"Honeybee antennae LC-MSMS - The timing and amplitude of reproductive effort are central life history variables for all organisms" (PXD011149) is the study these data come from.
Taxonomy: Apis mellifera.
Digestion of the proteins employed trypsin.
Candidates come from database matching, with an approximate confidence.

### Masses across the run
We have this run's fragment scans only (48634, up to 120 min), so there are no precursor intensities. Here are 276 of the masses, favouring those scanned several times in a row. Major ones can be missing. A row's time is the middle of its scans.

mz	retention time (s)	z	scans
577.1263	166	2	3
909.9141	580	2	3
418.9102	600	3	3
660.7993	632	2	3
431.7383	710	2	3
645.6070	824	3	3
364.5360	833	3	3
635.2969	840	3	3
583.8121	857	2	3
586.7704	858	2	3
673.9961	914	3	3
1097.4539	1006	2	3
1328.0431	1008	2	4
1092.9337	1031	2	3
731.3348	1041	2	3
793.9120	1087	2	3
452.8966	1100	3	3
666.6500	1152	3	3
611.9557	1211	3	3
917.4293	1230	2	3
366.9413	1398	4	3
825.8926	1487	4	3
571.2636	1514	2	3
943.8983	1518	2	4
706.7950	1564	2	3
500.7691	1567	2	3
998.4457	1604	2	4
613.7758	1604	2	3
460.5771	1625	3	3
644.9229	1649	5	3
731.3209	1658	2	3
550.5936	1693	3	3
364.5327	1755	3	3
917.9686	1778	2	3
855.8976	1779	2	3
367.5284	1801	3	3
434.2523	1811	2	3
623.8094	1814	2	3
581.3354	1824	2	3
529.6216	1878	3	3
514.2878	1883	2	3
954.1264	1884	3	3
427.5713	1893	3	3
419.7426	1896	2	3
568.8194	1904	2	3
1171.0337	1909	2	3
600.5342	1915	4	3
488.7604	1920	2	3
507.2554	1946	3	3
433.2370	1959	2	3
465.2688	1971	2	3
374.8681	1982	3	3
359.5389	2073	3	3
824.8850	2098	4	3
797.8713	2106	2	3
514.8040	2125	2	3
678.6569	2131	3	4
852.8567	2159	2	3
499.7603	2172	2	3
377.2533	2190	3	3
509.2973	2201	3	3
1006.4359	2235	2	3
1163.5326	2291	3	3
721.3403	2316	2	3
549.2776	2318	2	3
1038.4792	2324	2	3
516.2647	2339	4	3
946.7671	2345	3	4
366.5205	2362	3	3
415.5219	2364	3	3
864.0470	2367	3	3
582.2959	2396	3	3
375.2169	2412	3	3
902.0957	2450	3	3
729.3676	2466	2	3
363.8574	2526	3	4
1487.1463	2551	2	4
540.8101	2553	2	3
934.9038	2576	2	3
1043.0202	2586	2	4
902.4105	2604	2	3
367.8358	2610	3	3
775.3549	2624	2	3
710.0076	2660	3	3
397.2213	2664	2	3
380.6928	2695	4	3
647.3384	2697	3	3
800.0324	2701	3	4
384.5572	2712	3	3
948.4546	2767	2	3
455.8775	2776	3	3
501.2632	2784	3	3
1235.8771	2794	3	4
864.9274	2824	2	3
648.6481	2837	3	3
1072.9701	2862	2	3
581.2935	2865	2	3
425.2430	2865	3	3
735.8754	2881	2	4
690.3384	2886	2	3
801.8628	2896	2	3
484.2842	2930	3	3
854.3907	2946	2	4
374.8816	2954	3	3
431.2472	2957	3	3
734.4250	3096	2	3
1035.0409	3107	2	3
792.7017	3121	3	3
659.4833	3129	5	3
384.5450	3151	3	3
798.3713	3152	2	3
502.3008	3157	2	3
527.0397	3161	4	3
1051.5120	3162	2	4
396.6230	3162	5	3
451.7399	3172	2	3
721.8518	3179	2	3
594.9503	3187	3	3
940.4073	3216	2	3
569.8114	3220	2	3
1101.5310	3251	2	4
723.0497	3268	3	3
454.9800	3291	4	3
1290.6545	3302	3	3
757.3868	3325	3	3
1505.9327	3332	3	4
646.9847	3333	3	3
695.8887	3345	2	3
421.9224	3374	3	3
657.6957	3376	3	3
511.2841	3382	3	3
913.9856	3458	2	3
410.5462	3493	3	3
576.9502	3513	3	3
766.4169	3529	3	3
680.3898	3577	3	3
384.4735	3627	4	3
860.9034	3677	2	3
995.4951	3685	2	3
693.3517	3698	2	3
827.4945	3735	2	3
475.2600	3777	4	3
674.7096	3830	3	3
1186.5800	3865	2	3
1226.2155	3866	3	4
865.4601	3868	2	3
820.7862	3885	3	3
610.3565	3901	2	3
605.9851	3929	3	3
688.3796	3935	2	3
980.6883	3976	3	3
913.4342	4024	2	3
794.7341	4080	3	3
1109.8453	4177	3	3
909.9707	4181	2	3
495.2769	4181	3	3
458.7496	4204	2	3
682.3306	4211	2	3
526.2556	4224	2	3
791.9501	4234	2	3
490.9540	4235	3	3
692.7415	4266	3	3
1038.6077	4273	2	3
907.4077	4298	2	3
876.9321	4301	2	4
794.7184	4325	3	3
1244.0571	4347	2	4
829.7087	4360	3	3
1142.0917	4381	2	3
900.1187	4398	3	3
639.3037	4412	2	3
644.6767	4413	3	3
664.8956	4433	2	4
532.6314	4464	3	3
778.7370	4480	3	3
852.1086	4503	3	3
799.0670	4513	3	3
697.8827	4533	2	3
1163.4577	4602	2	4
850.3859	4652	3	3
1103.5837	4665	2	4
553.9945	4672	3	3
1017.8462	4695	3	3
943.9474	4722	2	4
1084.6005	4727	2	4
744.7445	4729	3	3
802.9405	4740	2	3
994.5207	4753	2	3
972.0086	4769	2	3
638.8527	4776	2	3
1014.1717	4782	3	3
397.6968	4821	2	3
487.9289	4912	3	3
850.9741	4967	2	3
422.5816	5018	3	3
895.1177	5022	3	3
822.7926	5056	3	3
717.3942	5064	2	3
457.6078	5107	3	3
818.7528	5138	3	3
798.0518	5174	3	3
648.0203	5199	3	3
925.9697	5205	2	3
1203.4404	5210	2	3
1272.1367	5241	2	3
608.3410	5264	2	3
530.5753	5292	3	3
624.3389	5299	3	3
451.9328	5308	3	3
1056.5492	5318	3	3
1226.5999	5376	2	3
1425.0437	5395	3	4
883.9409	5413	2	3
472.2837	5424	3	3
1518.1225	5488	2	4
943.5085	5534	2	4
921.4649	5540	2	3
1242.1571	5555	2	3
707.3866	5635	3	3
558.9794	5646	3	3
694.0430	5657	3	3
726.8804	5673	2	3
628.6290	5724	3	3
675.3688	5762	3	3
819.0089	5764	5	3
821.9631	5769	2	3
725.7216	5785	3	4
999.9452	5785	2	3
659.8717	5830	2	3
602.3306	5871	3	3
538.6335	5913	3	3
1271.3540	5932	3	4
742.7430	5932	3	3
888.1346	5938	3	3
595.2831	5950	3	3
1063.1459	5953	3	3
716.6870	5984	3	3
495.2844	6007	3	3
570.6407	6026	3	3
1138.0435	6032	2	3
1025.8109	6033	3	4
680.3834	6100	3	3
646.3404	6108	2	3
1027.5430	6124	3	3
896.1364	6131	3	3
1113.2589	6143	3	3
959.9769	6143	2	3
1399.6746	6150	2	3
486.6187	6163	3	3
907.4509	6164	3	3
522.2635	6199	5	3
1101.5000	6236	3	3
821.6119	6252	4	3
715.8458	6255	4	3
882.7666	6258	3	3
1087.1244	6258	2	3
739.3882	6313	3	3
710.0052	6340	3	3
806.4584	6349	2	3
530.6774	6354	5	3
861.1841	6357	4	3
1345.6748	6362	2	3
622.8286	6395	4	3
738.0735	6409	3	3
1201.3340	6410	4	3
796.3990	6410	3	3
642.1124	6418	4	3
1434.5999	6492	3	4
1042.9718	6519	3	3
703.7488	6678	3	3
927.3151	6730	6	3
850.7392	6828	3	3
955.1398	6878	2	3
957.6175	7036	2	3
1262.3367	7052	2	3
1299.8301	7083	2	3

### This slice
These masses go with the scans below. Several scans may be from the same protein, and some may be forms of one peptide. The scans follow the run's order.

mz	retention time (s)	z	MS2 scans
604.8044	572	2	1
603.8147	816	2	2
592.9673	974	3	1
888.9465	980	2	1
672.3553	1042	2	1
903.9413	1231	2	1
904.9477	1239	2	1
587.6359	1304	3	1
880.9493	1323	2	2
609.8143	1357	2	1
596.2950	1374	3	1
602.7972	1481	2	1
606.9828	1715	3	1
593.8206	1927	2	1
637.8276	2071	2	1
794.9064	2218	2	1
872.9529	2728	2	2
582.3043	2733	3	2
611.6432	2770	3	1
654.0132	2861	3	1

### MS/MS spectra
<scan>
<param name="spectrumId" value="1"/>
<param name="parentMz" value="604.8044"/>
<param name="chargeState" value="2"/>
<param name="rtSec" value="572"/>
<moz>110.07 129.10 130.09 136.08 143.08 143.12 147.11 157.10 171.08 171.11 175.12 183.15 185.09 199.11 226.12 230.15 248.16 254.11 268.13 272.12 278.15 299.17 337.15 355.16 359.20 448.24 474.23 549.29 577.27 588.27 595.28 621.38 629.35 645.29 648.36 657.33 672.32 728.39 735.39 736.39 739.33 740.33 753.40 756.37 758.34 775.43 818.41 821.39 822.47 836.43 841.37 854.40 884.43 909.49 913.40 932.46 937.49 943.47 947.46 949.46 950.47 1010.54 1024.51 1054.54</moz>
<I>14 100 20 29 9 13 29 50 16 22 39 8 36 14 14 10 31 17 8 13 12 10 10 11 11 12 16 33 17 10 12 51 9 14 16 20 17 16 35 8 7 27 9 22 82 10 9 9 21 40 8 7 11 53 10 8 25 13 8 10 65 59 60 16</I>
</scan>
Putative peptide: SPSTTSVTAETK
Confidence in the match: firm
From: Microtubule-associated protein futsch (LOC725131, A0A7M7SP15)
Fragment ions: 129.10: y1-H2O | 130.09: y1-NH3 | 147.11: y1 | 157.10: a2 | 185.09: b2 | 230.15: y2-H2O | 248.16: y2 | 254.11: b3-H2O | 272.12: b3 | 355.16: b4-H2O | 448.24: y4 | 549.29: y5 | 648.36: y6 | 735.39: y7 | 836.43: y8 | 937.49: y9 | 1024.51: y10

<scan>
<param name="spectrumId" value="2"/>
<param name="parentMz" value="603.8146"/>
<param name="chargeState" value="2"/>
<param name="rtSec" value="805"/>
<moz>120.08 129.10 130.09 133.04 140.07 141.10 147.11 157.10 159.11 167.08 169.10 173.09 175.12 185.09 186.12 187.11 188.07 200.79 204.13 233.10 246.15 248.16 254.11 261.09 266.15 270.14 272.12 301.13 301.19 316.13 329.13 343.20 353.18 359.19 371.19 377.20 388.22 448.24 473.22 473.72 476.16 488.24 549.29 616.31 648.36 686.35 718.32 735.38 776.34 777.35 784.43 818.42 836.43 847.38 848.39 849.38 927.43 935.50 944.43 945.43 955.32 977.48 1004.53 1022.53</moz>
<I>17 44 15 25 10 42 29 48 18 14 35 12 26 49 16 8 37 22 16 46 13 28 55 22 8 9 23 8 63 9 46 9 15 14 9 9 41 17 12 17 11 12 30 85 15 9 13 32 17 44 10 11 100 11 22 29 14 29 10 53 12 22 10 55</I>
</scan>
Putative peptide: SPSVTSVTAETK
Confidence in the match: firm
From: Microtubule-associated protein futsch (LOC725131, A0A7M7SP15)
Fragment ions: 129.10: y1-H2O | 130.09: y1-NH3 | 147.11: y1 | 157.10: a2 | 167.08: b2-H2O | 185.09: b2 | 248.16: y2 | 254.11: b3-H2O | 272.12: b3 | 343.20: a4 | 353.18: b4-H2O | 359.19: y3-H2O | 371.19: b4 | 377.20: y3 | 448.24: y4 | 549.29: y5 | 648.36: y6 | 735.38: y7 | 818.42: y8-H2O | 836.43: y8 | 935.50: y9 | 1004.53: y10-H2O | 1022.53: y10
Another precursor seems to contribute: MEPAC[+57.0215]PMSPGK [z=2] - 204.13: y2 | 261.09: b2 | 301.19: y3 | 388.22: y4 | 616.31: y6 | 776.34: y7 | 847.38: y8 | 944.43: y9

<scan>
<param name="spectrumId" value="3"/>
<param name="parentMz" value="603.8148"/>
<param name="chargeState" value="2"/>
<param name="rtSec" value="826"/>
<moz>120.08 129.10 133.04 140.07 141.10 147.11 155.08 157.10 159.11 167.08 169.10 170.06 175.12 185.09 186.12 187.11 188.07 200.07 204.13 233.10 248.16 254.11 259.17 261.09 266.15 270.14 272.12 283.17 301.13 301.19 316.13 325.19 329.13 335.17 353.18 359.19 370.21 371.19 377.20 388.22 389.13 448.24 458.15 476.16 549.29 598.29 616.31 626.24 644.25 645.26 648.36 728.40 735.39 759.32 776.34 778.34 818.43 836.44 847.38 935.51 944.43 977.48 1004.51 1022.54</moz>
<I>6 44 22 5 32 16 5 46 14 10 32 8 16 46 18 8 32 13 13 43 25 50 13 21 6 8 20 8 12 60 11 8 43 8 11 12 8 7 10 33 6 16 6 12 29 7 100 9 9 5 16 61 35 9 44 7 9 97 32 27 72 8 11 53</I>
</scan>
Same precursor as scan 2 and at about the same time. Recurring here: that scan's y3, y4, y5, y6, y7, y8, y9 and y10.
Putative peptide: SPSVTSVTAETK
Confidence in the match: firm
From: Microtubule-associated protein futsch (LOC725131, A0A7M7SP15)
Fragment ions: 129.10: y1-H2O | 147.11: y1 | 157.10: a2 | 167.08: b2-H2O | 185.09: b2 | 248.16: y2 | 254.11: b3-H2O | 272.12: b3 | 353.18: b4-H2O | 359.19: y3-H2O | 371.19: b4 | 377.20: y3 | 448.24: y4 | 549.29: y5 | 648.36: y6 | 735.39: y7 | 818.43: y8-H2O | 836.44: y8 | 935.51: y9 | 1022.54: y10
Another precursor seems to contribute: MEPAC[+57.0215]PMSPGK [z=2] - 204.13: y2 | 261.09: b2 | 301.19: y3 | 388.22: y4 | 616.31: y6 | 776.34: y7 | 847.38: y8 | 944.43: y9

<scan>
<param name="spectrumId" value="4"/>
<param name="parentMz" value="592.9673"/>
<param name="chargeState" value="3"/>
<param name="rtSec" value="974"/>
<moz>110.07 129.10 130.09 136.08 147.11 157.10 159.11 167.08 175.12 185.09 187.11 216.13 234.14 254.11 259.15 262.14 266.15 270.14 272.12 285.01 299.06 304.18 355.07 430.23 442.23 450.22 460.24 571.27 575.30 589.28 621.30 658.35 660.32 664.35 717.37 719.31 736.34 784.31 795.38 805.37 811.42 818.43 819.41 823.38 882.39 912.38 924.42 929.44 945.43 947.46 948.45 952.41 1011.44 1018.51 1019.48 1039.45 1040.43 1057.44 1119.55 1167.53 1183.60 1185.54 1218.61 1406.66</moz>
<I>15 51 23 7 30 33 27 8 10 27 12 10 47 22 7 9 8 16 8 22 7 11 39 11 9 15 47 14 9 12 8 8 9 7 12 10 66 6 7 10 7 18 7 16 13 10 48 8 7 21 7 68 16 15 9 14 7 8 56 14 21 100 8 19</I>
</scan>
Compared with scan 3, the neutral mass is about 570.27 Da heavier. The peaks in common include that scan's b2, b3 and y1. Moved by the same mass: that scan's y2 to 818.43 (y7 here), y3 to 947.46 (y8 here), y4 to 1018.51 (y9 here), y5 to 1119.55 (y10 here), y6 to 1218.61 (y11 here).
Putative peptide: SPSVTSVTAETKEPTDK
Confidence in the match: firm
From: Microtubule-associated protein futsch (LOC725131, A0A7M7SP15)
Fragment ions: 129.10: y1-H2O | 130.09: y1-NH3 | 147.11: y1 | 157.10: a2 | 167.08: b2-H2O | 185.09: b2 | 254.11: b3-H2O | 262.14: y2 | 272.12: b3 | 430.23: internal-AETK | 442.23: y4-H2O | 460.24: y4 | 571.27: y5-H2O | 589.28: y5 | 658.35: b7 | 717.37: y6 | 818.43: y7 | 947.46: y8 | 1018.51: y9 | 1119.55: y10 | 1218.61: y11
Another precursor seems to contribute: RFPGYDSESK [z=2] - 234.14: y2 | 304.18: b2 | 450.22: y4 | 736.34: b6 | 823.38: b7 | 882.39: y8 | 952.41: b8 | 1039.45: b9

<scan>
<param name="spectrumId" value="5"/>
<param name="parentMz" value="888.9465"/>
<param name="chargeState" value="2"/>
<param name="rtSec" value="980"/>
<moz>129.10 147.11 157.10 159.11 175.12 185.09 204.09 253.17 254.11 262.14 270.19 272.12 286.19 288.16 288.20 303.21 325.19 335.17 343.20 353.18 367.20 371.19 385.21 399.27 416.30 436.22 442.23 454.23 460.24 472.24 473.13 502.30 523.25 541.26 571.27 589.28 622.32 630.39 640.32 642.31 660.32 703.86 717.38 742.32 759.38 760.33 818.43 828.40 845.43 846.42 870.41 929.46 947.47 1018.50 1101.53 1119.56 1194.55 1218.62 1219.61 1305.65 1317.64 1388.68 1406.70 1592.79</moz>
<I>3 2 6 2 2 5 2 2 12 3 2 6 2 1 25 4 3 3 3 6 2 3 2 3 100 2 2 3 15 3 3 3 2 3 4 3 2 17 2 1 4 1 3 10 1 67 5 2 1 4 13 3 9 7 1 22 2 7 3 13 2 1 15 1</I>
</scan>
The same neutral mass as scan 4, in a different charge state and at about the same time. Recurring here: that scan's y4, y5, y6, y7, y8, y9, y10 and y11.
Putative peptide: SPSVTSVTAETKEPTDK
Confidence in the match: firm
From: Microtubule-associated protein futsch (LOC725131, A0A7M7SP15)
Fragment ions: 129.10: y1-H2O | 147.11: y1 | 157.10: a2 | 185.09: b2 | 254.11: b3-H2O | 262.14: y2 | 272.12: b3 | 343.20: a4 | 353.18: b4-H2O | 371.19: b4 | 385.21: internal-PSVT | 442.23: y4-H2O | 454.23: b5-H2O | 460.24: y4 | 472.24: b5 | 541.26: b6-H2O | 571.27: y5-H2O | 589.28: y5 | 703.86: y13++ | 717.38: y6 | 818.43: y7 | 845.43: y16++ | 929.46: y8-H2O | 947.47: y8 | 1018.50: y9 | 1101.53: y10-H2O | 1119.56: y10 | 1218.62: y11 | 1305.65: y12 | 1388.68: y13-H2O | 1406.70: y13 | 1592.79: y15

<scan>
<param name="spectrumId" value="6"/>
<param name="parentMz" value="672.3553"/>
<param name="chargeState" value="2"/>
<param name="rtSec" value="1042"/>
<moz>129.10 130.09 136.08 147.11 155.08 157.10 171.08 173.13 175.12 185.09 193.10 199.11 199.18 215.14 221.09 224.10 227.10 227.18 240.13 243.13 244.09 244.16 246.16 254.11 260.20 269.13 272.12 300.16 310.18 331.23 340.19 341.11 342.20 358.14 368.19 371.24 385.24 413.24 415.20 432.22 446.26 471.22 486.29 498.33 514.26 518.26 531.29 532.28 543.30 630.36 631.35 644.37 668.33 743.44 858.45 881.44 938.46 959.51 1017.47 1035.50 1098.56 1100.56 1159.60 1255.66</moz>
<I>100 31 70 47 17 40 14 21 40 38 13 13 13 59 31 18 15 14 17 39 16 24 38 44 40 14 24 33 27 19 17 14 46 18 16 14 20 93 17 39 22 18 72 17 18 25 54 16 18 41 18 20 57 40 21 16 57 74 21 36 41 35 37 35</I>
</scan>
Putative peptide: SPSITDEKPELK
Confidence in the match: firm
From: Microtubule-associated protein futsch (LOC725131, A0A7M7SP15)
Fragment ions: 129.10: y1-H2O | 130.09: y1-NH3 | 147.11: y1 | 157.10: a2 | 185.09: b2 | 254.11: b3-H2O | 260.20: y2 | 272.12: b3 | 486.29: y4 | 858.45: y7 | 959.51: y8

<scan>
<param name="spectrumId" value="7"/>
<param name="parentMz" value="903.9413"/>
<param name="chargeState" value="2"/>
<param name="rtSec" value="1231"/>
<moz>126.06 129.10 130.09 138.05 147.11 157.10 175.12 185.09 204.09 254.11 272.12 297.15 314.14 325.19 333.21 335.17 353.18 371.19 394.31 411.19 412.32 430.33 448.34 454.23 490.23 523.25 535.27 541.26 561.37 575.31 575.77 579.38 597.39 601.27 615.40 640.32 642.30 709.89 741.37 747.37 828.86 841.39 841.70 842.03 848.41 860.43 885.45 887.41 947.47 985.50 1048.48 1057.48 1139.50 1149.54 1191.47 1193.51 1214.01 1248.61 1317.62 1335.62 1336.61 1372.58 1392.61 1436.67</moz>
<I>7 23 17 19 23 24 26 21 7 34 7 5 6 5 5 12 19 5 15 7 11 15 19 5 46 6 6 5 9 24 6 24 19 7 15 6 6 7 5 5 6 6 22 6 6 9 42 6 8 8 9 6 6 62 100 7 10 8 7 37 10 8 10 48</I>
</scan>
Compared with scan 3, the neutral mass is about 600.25 Da heavier. Recurring here: scan 3's b2, b3, b4 and y1. Shifted by that mass: that scan's y2 to 848.41 (y7 here), y4 to 1048.48 (y9 here), y5 to 1149.54 (y10 here), y6 to 1248.61 (y11 here), y7 to 1335.62 (y12 here).
Putative peptide: SPSVTSVTAETKEPMDK
Confidence in the match: firm
From: Microtubule-associated protein futsch (LOC725131, A0A7M7SP15)
Fragment ions: 129.10: y1-H2O | 130.09: y1-NH3 | 147.11: y1 | 157.10: a2 | 185.09: b2 | 254.11: b3-H2O | 272.12: b3 | 353.18: b4-H2O | 371.19: b4 | 454.23: b5-H2O | 490.23: y4 | 541.26: b6-H2O | 601.27: y5-H2O | 640.32: b7-H2O | 741.37: b8-H2O | 747.37: y6 | 848.41: y7 | 860.43: y16++ | 1048.48: y9 | 1149.54: y10 | 1248.61: y11 | 1317.62: y12-H2O | 1335.62: y12 | 1436.67: y13

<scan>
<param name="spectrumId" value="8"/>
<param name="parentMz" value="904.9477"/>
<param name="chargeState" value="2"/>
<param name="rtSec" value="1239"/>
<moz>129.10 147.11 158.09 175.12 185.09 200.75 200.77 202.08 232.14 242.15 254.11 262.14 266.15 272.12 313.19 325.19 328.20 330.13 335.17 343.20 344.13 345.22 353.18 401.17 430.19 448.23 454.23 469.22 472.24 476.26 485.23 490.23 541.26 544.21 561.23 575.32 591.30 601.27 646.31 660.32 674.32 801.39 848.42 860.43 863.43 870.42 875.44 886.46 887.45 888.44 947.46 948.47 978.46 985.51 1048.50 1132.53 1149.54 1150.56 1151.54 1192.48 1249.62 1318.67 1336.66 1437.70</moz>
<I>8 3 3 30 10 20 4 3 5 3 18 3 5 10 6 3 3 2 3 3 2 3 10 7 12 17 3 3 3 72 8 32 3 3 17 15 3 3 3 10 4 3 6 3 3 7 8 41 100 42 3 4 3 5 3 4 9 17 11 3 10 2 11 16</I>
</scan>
Putative peptide: SPSVTSVTAETKEPMDK via the M+2 peak
Confidence in the match: firm
From: Microtubule-associated protein futsch (LOC725131, A0A7M7SP15)
Fragment ions: 129.10: y1-H2O | 147.11: y1 | 185.09: b2 | 254.11: b3-H2O | 262.14: y2 | 272.12: b3 | 353.18: b4-H2O | 454.23: b5-H2O | 472.24: b5 | 490.23: y4 | 541.26: b6-H2O | 601.27: y5-H2O | 848.42: y7 | 860.43: y16++ | 1048.50: y9 | 1132.53: y10-NH3 | 1149.54: y10

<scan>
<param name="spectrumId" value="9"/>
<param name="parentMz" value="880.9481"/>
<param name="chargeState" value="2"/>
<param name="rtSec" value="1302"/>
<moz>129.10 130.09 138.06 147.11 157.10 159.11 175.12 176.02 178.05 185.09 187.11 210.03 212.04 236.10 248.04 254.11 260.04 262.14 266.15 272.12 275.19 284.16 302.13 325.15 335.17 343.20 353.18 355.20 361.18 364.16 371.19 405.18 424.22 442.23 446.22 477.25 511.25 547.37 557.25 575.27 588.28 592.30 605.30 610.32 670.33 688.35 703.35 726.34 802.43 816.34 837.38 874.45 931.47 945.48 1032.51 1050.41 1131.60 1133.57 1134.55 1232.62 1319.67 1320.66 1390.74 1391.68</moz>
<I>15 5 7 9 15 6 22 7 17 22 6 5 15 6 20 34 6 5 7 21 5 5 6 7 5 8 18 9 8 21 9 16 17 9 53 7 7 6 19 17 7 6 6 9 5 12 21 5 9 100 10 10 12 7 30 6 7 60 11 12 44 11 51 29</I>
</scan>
Putative peptide: SPSVASVTTEVKEPSDK
Confidence in the match: firm
From: Microtubule-associated protein futsch (LOC725131, A0A7M7SP15)
Fragment ions: 129.10: y1-H2O | 130.09: y1-NH3 | 147.11: y1 | 157.10: a2 | 159.11: internal-SV-CO | 185.09: b2 | 187.11: internal-SV | 254.11: b3-H2O | 262.14: y2 | 266.15: internal-PSV-H2O | 272.12: b3 | 284.16: internal-PSV | 343.20: a4 | 353.18: b4-H2O | 355.20: internal-KEP | 371.19: b4 | 424.22: b5-H2O | 442.23: b5 | 446.22: y4 | 511.25: b6-H2O | 557.25: y5-H2O | 575.27: y5 | 610.32: b7-H2O | 703.35: y6 | 802.43: y7 | 931.47: y8 | 1032.51: y9 | 1133.57: y10 | 1232.62: y11 | 1319.67: y12

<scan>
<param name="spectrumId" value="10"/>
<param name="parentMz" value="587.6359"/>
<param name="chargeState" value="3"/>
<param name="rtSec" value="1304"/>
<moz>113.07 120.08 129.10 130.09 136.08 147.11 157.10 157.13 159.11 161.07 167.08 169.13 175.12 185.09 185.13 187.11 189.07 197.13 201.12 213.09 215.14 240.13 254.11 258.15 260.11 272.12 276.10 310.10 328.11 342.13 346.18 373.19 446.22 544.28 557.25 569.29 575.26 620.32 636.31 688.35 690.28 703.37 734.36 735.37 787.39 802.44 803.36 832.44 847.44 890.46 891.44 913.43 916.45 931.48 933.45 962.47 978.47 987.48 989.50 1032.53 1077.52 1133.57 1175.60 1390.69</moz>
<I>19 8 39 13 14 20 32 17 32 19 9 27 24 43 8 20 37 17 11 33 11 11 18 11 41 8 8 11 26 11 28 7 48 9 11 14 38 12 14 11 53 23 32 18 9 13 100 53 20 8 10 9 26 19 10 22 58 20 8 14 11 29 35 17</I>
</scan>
Same neutral mass as scan 9, in a different charge state and at about the same time. The peaks in common include scan 9's y1, y4, y5, y6, y7, y8, y9 and y10.
Putative peptide: SPSVASVTTEVKEPSDK
Confidence in the match: firm
From: Microtubule-associated protein futsch (LOC725131, A0A7M7SP15)
Fragment ions: 129.10: y1-H2O | 130.09: y1-NH3 | 147.11: y1 | 157.10: a2 | 167.08: b2-H2O | 185.09: b2 | 240.13: internal-SVA-H2O | 254.11: b3-H2O | 258.15: internal-SVA | 272.12: b3 | 446.22: y4 | 557.25: y5-H2O | 575.26: y5 | 703.37: y6 | 802.44: y7 | 931.48: y8 | 1032.53: y9 | 1133.57: y10 | 1390.69: y13

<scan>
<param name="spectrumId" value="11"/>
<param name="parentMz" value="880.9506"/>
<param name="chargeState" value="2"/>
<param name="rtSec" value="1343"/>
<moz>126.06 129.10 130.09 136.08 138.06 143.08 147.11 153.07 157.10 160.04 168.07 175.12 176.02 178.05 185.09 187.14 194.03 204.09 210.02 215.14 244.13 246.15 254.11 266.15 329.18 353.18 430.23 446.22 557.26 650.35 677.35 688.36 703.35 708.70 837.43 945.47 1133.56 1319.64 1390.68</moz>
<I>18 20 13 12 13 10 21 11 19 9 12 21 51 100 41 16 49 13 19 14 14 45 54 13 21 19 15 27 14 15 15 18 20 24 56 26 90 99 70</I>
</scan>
The same neutral mass as scan 10, in a different charge state. The peaks in common include scan 10's b2, y1, y4, y6, y10 and y13.
Putative peptide: SPSVASVTTEVKEPSDK
Confidence in the match: firm
From: Microtubule-associated protein futsch (LOC725131, A0A7M7SP15)
Fragment ions: 129.10: y1-H2O | 130.09: y1-NH3 | 147.11: y1 | 157.10: a2 | 185.09: b2 | 244.13: a3 | 254.11: b3-H2O | 353.18: b4-H2O | 446.22: y4 | 557.26: y5-H2O | 703.35: y6 | 837.43: y16++ | 1133.56: y10 | 1319.64: y12 | 1390.68: y13

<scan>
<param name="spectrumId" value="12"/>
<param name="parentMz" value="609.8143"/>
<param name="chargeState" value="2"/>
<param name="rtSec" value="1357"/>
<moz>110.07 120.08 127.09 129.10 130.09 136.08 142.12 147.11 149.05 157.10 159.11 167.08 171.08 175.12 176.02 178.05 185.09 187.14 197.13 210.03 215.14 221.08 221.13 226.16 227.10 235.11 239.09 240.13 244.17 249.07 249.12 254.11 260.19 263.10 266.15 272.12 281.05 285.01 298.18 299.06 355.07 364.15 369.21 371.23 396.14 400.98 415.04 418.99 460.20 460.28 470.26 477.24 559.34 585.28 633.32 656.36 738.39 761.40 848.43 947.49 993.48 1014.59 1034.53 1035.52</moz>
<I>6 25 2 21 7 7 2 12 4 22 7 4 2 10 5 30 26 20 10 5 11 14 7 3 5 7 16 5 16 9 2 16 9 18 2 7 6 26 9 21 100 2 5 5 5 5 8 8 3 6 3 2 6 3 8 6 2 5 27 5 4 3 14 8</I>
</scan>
Putative peptide: SPSVSSDVAELK
Confidence in the match: firm
From: Microtubule-associated protein futsch (LOC725131, A0A7M7SP15)
Fragment ions: 129.10: y1-H2O | 130.09: y1-NH3 | 147.11: y1 | 157.10: a2 | 167.08: b2-H2O | 185.09: b2 | 254.11: b3-H2O | 260.19: y2 | 272.12: b3 | 371.23: y3-H2O | 460.28: y4 | 559.34: y5 | 656.36: y6-H2O | 761.40: y7 | 848.43: y8 | 947.49: y9 | 1034.53: y10

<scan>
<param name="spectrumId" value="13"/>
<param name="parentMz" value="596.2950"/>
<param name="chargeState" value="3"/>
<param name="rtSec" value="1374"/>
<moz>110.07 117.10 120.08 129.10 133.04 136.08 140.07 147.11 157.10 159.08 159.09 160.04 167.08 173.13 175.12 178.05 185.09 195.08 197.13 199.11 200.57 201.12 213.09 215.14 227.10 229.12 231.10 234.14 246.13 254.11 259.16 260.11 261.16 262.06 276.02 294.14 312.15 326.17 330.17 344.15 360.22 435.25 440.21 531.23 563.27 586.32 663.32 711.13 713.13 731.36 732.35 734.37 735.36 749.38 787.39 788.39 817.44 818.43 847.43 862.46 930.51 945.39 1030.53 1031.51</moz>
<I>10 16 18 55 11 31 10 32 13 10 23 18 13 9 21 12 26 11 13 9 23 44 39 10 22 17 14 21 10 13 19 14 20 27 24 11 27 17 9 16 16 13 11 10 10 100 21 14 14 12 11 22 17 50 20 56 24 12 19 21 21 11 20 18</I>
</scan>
Putative peptide: SPSVAGEEPELKDVDSK
Confidence in the match: good
From: Microtubule-associated protein futsch (LOC725131, A0A7M7SP15)
Fragment ions: 129.10: y1-H2O | 147.11: y1 | 157.10: a2 | 167.08: b2-H2O | 185.09: b2 | 234.14: y2 | 254.11: b3-H2O | 563.27: y5

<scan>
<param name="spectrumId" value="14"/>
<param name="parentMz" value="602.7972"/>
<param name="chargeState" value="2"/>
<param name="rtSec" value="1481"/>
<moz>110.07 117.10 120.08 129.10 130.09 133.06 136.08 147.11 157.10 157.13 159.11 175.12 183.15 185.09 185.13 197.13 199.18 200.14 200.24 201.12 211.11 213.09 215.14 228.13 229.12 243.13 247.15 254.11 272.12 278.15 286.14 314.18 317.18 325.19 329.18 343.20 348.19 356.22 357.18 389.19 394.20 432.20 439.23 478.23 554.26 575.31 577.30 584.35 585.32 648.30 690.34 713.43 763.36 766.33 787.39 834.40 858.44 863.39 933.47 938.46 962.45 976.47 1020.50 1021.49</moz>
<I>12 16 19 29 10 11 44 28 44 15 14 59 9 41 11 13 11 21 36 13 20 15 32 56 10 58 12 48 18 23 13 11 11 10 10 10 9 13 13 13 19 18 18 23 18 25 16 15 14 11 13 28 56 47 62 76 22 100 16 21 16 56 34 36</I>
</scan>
Putative peptide: SPSVAGEVAEMK
Confidence in the match: firm
From: Microtubule-associated protein futsch (LOC725131, A0A7M7SP15)
Fragment ions: 129.10: y1-H2O | 130.09: y1-NH3 | 147.11: y1 | 157.10: a2 | 185.09: b2 | 228.13: internal-VAG | 254.11: b3-H2O | 272.12: b3 | 278.15: y2 | 286.14: internal-GEV | 357.18: internal-VAGE | 389.19: y3-H2O | 478.23: y4 | 577.30: y5 | 763.36: y7 | 834.40: y8 | 933.47: y9 | 1020.50: y10

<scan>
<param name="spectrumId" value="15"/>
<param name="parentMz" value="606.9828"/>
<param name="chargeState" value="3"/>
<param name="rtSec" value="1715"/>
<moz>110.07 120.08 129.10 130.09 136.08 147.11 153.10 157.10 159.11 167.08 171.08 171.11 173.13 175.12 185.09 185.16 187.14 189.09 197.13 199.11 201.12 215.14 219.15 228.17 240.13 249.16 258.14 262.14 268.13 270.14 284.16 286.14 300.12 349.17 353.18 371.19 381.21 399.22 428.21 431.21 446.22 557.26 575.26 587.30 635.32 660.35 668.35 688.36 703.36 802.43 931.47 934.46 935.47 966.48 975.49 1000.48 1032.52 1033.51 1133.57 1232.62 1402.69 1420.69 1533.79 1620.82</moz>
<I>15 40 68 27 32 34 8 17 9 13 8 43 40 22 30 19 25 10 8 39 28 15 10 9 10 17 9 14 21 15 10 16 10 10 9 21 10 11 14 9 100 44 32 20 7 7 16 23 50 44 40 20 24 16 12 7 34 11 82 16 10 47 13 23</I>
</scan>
Putative peptide: TPSITSVTTEVKEPSDK
Confidence in the match: firm
From: Microtubule-associated protein futsch (LOC725131, A0A7M7SP15)
Fragment ions: 129.10: y1-H2O | 130.09: y1-NH3 | 147.11: y1 | 157.10: internal-PS-CO | 167.08: internal-PS-H2O | 171.08: internal-TS-H2O | 171.11: a2 | 173.13: internal-SI-CO | 185.09: internal-PS | 187.14: internal-IT-CO | 189.09: internal-TS | 197.13: internal-IT-H2O | 199.11: b2 | 201.12: internal-SI | 215.14: internal-IT | 228.17: internal-VK | 258.14: a3 | 262.14: y2 | 268.13: b3-H2O | 286.14: b3 | 300.12: internal-PSD | 349.17: y3 | 381.21: b4-H2O | 399.22: b4 | 428.21: y4-H2O | 431.21: internal-VTTE | 446.22: y4 | 557.26: y5-H2O | 575.26: y5 | 587.30: b6 | 668.35: b7-H2O | 703.36: y6 | 802.43: y7 | 931.47: y8 | 1032.52: y9 | 1133.57: y10 | 1232.62: y11 | 1402.69: y13-H2O | 1420.69: y13 | 1533.79: y14 | 1620.82: y15

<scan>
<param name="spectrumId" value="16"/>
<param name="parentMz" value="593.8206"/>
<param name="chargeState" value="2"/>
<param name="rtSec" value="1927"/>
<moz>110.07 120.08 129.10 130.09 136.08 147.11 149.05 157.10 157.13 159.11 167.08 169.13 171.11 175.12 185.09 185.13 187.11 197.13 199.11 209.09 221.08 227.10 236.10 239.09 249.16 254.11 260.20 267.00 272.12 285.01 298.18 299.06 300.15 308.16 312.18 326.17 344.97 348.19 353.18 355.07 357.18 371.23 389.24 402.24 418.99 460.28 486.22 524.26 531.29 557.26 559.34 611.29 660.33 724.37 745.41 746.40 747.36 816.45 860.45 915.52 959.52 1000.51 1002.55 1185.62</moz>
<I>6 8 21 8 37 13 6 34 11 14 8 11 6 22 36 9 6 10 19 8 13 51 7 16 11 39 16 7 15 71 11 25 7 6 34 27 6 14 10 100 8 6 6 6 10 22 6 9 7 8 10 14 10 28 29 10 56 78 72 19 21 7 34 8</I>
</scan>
Putative peptide: SPSVAGEVAELK
Confidence in the match: firm
From: Microtubule-associated protein futsch (LOC725131, A0A7M7SP15)
Fragment ions: 129.10: y1-H2O | 130.09: y1-NH3 | 147.11: y1 | 157.10: a2 | 167.08: b2-H2O | 185.09: b2 | 254.11: b3-H2O | 260.20: y2 | 272.12: b3 | 300.15: internal-EVA | 353.18: b4-H2O | 357.18: internal-VAGE | 371.23: y3-H2O | 389.24: y3 | 460.28: y4 | 559.34: y5 | 745.41: y7 | 816.45: y8 | 915.52: y9 | 1002.55: y10

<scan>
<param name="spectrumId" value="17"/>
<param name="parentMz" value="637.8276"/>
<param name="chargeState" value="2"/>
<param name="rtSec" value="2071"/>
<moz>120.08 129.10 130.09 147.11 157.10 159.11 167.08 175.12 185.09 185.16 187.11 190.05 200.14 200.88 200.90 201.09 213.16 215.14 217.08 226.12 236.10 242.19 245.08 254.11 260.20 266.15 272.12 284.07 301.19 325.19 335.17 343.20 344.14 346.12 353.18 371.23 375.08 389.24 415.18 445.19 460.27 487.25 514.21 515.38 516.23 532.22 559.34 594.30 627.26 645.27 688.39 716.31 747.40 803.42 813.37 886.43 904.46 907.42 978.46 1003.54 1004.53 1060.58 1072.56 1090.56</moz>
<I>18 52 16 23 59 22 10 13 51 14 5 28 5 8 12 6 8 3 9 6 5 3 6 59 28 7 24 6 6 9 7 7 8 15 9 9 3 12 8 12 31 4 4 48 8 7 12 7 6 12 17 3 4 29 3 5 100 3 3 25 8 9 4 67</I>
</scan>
Putative peptide: SPSVTDEVAELK
Confidence in the match: firm
From: Microtubule-associated protein futsch (LOC725131, A0A7M7SP15)
Fragment ions: 129.10: y1-H2O | 130.09: y1-NH3 | 147.11: y1 | 157.10: a2 | 159.11: internal-SV-CO | 167.08: b2-H2O | 185.09: b2 | 187.11: internal-SV | 201.09: internal-AE | 217.08: internal-TD | 242.19: y2-H2O | 245.08: internal-DE | 254.11: b3-H2O | 260.20: y2 | 272.12: b3 | 344.14: internal-DEV | 346.12: internal-TDE | 353.18: b4-H2O | 371.23: y3-H2O | 389.24: y3 | 415.18: internal-DEVA | 445.19: internal-VTDE | 460.27: y4 | 559.34: y5 | 594.30: y11++ | 688.39: y6 | 716.31: b7 | 803.42: y7 | 886.43: b9 | 904.46: y8 | 1003.54: y9 | 1072.56: y10-H2O | 1090.56: y10

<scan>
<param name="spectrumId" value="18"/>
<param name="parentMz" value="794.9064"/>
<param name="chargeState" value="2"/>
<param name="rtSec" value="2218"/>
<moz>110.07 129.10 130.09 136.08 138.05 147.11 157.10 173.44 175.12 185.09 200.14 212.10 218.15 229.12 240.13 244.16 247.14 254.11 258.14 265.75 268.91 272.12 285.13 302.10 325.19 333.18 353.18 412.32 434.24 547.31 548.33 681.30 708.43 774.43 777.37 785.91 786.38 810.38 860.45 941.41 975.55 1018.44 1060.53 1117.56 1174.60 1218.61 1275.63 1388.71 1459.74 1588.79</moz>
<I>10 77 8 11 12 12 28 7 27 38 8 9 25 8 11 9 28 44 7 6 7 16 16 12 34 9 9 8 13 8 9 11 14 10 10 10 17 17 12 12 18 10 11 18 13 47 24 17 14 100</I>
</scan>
Compared with scan 17, this peptide measures about 314.16 Da heavier. Shared peaks include that scan's b2, b3 and y1. Shifted by that mass: that scan's y4 to 774.43 (y7 here), y7 to 1117.56 (y10 here), y8 to 1218.61 (y11 here).
Putative peptide: SPSVTDEVAELKDAK
Confidence in the match: firm
From: Microtubule-associated protein futsch (LOC725131, A0A7M7SP15)
Fragment ions: 129.10: y1-H2O | 130.09: y1-NH3 | 147.11: y1 | 157.10: a2 | 185.09: b2 | 200.14: y2-H2O | 218.15: y2 | 254.11: b3-H2O | 272.12: b3 | 333.18: y3 | 353.18: b4-H2O | 774.43: y7 | 1117.56: y10 | 1218.61: y11

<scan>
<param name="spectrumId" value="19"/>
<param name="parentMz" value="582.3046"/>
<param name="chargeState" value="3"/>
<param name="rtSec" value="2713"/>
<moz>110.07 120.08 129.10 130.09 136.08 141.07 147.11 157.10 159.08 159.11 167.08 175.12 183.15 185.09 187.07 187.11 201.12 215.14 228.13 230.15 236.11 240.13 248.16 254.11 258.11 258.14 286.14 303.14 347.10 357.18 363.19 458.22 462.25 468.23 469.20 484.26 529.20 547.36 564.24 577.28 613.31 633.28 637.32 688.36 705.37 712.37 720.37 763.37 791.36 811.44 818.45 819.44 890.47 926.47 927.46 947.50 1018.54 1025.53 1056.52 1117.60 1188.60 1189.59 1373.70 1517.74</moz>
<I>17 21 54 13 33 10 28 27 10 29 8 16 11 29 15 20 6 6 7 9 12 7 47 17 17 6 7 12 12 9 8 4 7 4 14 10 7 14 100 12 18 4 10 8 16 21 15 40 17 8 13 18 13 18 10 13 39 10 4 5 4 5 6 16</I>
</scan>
Against scan 16, this peptide measures about 558.27 Da heavier. Recurring here: scan 16's b2 and y1. Moved by the same mass: that scan's y2 to 818.45 (y7 here), y3 to 947.50 (y8 here), y4 to 1018.54 (y9 here), y5 to 1117.60 (y10 here).
Putative peptide: SPSVAGEVAELKDVDTK
Confidence in the match: firm
From: Microtubule-associated protein futsch (LOC725131, A0A7M7SP15)
Fragment ions: 129.10: y1-H2O | 130.09: y1-NH3 | 147.11: y1 | 157.10: a2 | 167.08: b2-H2O | 185.09: b2 | 228.13: internal-VAG | 230.15: y2-H2O | 240.13: internal-SVA-H2O | 248.16: y2 | 254.11: b3-H2O | 258.11: internal-AGE | 258.14: internal-SVA | 286.14: internal-GEV | 357.18: internal-VAGE | 363.19: y3 | 458.22: internal-KDVD | 462.25: y4 | 577.28: y5 | 688.36: y6-NH3 | 705.37: y6 | 818.45: y7 | 947.50: y8 | 1018.54: y9 | 1117.60: y10
Another precursor seems to contribute: ADDPSAYVDVVETAHR [z=3] - 175.12: y1 | 187.07: b2 | 484.26: y4 | 613.31: y5 | 712.37: y6 | 811.44: y7 | 1188.60: y10

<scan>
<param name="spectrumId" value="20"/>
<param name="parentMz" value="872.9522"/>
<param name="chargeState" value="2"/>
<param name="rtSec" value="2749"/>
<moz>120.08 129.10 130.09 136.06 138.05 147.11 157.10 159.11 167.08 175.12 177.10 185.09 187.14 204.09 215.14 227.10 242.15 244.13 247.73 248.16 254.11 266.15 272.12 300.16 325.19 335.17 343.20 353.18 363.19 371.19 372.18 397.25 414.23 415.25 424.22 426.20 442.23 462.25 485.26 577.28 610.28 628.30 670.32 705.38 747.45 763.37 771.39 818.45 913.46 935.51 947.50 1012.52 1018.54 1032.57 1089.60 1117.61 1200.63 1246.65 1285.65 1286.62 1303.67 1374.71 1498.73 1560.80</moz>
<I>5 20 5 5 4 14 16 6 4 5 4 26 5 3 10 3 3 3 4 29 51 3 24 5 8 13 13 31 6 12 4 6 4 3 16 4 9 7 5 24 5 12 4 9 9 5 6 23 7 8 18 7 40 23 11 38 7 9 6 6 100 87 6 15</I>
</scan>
The same neutral mass as scan 19, at another charge. Shared peaks include scan 19's y3, y4, y5, y6, y7, y8, y9 and y10.
Putative peptide: SPSVAGEVAELKDVDTK
Confidence in the match: firm
From: Microtubule-associated protein futsch (LOC725131, A0A7M7SP15)
Fragment ions: 129.10: y1-H2O | 130.09: y1-NH3 | 147.11: y1 | 157.10: a2 | 167.08: b2-H2O | 185.09: b2 | 244.13: a3 | 248.16: y2 | 254.11: b3-H2O | 272.12: b3 | 300.16: internal-EVA | 343.20: a4 | 353.18: b4-H2O | 363.19: y3 | 371.19: b4 | 414.23: a5 | 424.22: b5-H2O | 442.23: b5 | 462.25: y4 | 577.28: y5 | 610.28: b7-H2O | 628.30: b7 | 705.38: y6 | 818.45: y7 | 947.50: y8 | 1018.54: y9 | 1117.61: y10 | 1246.65: y11 | 1285.65: y12-H2O | 1286.62: y12-NH3 | 1303.67: y12 | 1374.71: y13 | 1560.80: y15

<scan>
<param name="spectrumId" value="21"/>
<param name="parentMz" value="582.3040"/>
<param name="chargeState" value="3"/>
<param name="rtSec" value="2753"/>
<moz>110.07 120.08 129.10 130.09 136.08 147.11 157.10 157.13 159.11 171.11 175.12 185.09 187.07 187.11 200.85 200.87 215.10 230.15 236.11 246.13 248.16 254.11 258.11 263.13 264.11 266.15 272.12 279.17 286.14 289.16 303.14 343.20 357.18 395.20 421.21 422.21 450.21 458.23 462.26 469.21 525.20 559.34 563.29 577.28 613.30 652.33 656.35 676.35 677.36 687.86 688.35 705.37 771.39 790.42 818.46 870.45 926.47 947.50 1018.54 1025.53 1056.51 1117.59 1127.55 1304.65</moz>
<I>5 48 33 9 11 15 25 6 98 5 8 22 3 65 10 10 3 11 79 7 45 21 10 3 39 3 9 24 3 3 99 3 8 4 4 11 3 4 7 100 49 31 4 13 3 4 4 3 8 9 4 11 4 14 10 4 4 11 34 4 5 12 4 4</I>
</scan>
Same neutral mass as scan 20, in a different charge state and at about the same time. Shared peaks include scan 20's y2, y4, y5, y6, y7, y8, y9 and y10.
Putative peptide: SPSVAGEVAELKDVDTK
Confidence in the match: firm
From: Microtubule-associated protein futsch (LOC725131, A0A7M7SP15)
Fragment ions: 129.10: y1-H2O | 130.09: y1-NH3 | 147.11: y1 | 157.10: a2 | 185.09: b2 | 230.15: y2-H2O | 248.16: y2 | 254.11: b3-H2O | 258.11: internal-AGE | 272.12: b3 | 286.14: internal-GEV | 343.20: internal-KDV | 357.18: internal-VAGE | 458.23: internal-KDVD | 462.26: y4 | 577.28: y5 | 652.33: y12++ | 687.86: y13++ | 688.35: y6-NH3 | 705.37: y6 | 818.46: y7 | 947.50: y8 | 1018.54: y9 | 1117.59: y10

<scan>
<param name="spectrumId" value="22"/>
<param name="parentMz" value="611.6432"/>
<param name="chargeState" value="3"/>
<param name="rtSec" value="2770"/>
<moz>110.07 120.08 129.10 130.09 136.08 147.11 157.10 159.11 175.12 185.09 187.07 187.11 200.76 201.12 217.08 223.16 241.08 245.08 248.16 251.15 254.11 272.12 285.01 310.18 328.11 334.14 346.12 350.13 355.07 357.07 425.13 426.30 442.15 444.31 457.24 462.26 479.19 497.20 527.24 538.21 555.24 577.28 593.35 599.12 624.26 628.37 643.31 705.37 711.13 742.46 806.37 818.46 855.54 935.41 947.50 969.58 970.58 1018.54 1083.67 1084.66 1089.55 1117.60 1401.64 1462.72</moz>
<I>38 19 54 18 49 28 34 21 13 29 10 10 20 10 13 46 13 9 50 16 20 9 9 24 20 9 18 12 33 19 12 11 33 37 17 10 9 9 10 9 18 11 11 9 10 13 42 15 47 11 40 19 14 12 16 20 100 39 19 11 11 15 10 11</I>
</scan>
Compared with scan 17, this peptide measures about 558.27 Da heavier. The peaks in common include that scan's b2, b3 and y1. Moved by the same mass: that scan's y2 to 818.46 (y7 here), y3 to 947.50 (y8 here), y4 to 1018.54 (y9 here), y5 to 1117.60 (y10 here), y8 to 1462.72 (y13 here).
Putative peptide: SPSVTDEVAELKDVDTK
Confidence in the match: firm
From: Microtubule-associated protein futsch (LOC725131, A0A7M7SP15)
Fragment ions: 129.10: y1-H2O | 130.09: y1-NH3 | 147.11: y1 | 157.10: a2 | 185.09: b2 | 248.16: y2 | 254.11: b3-H2O | 272.12: b3 | 328.11: internal-TDE-H2O | 346.12: internal-TDE | 462.26: y4 | 577.28: y5 | 705.37: y6 | 818.46: y7 | 947.50: y8 | 1018.54: y9 | 1117.60: y10 | 1462.72: y13
Another precursor seems to contribute: NPDDISQEEYGEFYK [z=3] - 310.18: y2 | 442.15: b4 | 457.24: y3 | 555.24: b5 | 643.31: y5 | 806.37: y6 | 935.41: y7

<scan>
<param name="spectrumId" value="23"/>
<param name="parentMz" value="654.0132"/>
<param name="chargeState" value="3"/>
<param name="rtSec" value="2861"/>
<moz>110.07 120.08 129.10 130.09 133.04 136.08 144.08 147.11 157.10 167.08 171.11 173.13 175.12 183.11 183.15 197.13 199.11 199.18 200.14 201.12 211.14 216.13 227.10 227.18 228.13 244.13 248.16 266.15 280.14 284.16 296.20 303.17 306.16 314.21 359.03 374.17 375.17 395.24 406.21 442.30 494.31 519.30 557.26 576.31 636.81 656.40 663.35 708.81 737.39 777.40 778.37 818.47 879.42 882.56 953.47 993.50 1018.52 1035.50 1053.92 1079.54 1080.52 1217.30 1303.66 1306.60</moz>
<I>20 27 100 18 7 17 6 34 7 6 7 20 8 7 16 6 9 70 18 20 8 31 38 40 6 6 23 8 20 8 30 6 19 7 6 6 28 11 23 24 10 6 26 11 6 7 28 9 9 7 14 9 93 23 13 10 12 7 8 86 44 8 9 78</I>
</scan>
Compared with scan 19, the neutral mass is about 215.13 Da heavier. Shared peaks include that scan's y1, y2 and y7.
Putative peptide: SKSPSVAGEVAELKDVDTK
Confidence in the match: fair
From: Microtubule-associated protein futsch (LOC725131, A0A7M7SP15), if the peptide is right
Fragment ions: 129.10: y1-H2O | 130.09: y1-NH3 | 147.11: y1 | 199.11: b2-NH3 | 216.13: b2 | 244.13: b5++ | 248.16: y2 | 280.14: y5-H2O++ | 303.17: b3 | 737.39: y14++ | 818.47: y7 | 1303.66: y12
Another precursor seems to contribute: ILSITDSGIGMAK [z=2] - 227.18: b2 | 314.21: b3 | 406.21: y4 | 519.30: y5 | 576.31: y6 | 663.35: y7 | 778.37: y8 | 879.42: y9 | 1079.54: y11

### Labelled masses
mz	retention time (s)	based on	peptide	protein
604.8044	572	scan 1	SPSTTSVTAETK	Microtubule-associated protein futsch (A0A7M7SP15)
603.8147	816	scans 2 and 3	SPSVTSVTAETK	Microtubule-associated protein futsch (A0A7M7SP15)
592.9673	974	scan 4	SPSVTSVTAETKEPTDK	Microtubule-associated protein futsch (A0A7M7SP15)
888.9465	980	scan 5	SPSVTSVTAETKEPTDK	Microtubule-associated protein futsch (A0A7M7SP15)
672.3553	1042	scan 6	SPSITDEKPELK	Microtubule-associated protein futsch (A0A7M7SP15)
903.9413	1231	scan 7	SPSVTSVTAETKEPMDK	Microtubule-associated protein futsch (A0A7M7SP15)
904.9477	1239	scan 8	SPSVTSVTAETKEPMDK via the M+2 peak	Microtubule-associated protein futsch (A0A7M7SP15)
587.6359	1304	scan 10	SPSVASVTTEVKEPSDK	Microtubule-associated protein futsch (A0A7M7SP15)
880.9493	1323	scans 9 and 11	SPSVASVTTEVKEPSDK	Microtubule-associated protein futsch (A0A7M7SP15)
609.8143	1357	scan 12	SPSVSSDVAELK	Microtubule-associated protein futsch (A0A7M7SP15)
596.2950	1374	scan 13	SPSVAGEEPELKDVDSK	Microtubule-associated protein futsch (A0A7M7SP15)
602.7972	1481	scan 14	SPSVAGEVAEMK	Microtubule-associated protein futsch (A0A7M7SP15)
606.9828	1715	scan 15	TPSITSVTTEVKEPSDK	Microtubule-associated protein futsch (A0A7M7SP15)
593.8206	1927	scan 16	SPSVAGEVAELK	Microtubule-associated protein futsch (A0A7M7SP15)
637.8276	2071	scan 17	SPSVTDEVAELK	Microtubule-associated protein futsch (A0A7M7SP15)
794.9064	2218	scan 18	SPSVTDEVAELKDAK	Microtubule-associated protein futsch (A0A7M7SP15)
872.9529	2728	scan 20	SPSVAGEVAELKDVDTK	Microtubule-associated protein futsch (A0A7M7SP15)
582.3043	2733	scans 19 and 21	SPSVAGEVAELKDVDTK	Microtubule-associated protein futsch (A0A7M7SP15)
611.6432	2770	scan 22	SPSVTDEVAELKDVDTK	Microtubule-associated protein futsch (A0A7M7SP15)
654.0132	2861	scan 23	SKSPSVAGEVAELKDVDTK (uncertain)	Microtubule-associated protein futsch (A0A7M7SP15), if the peptide is right

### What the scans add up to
- Scans 1, 2, 3, 4, 5, 6, 7, 8, 9, 10, 11, 12, 13, 14, 15, 16, 17, 18, 19, 20, 21 and 22: 15 peptides of Microtubule-associated protein futsch (LOC725131, A0A7M7SP15). These scans cover residues 3696-3712, 3799-3815, 3822-3838, 3883-3899, 3906-3922, 3967-3978, 4032-4043, 4220-4236, 4239-4250, 4350-4366, 4518-4532 and 4600-4611 of its 6312 residues. Scan 23 may belong here too.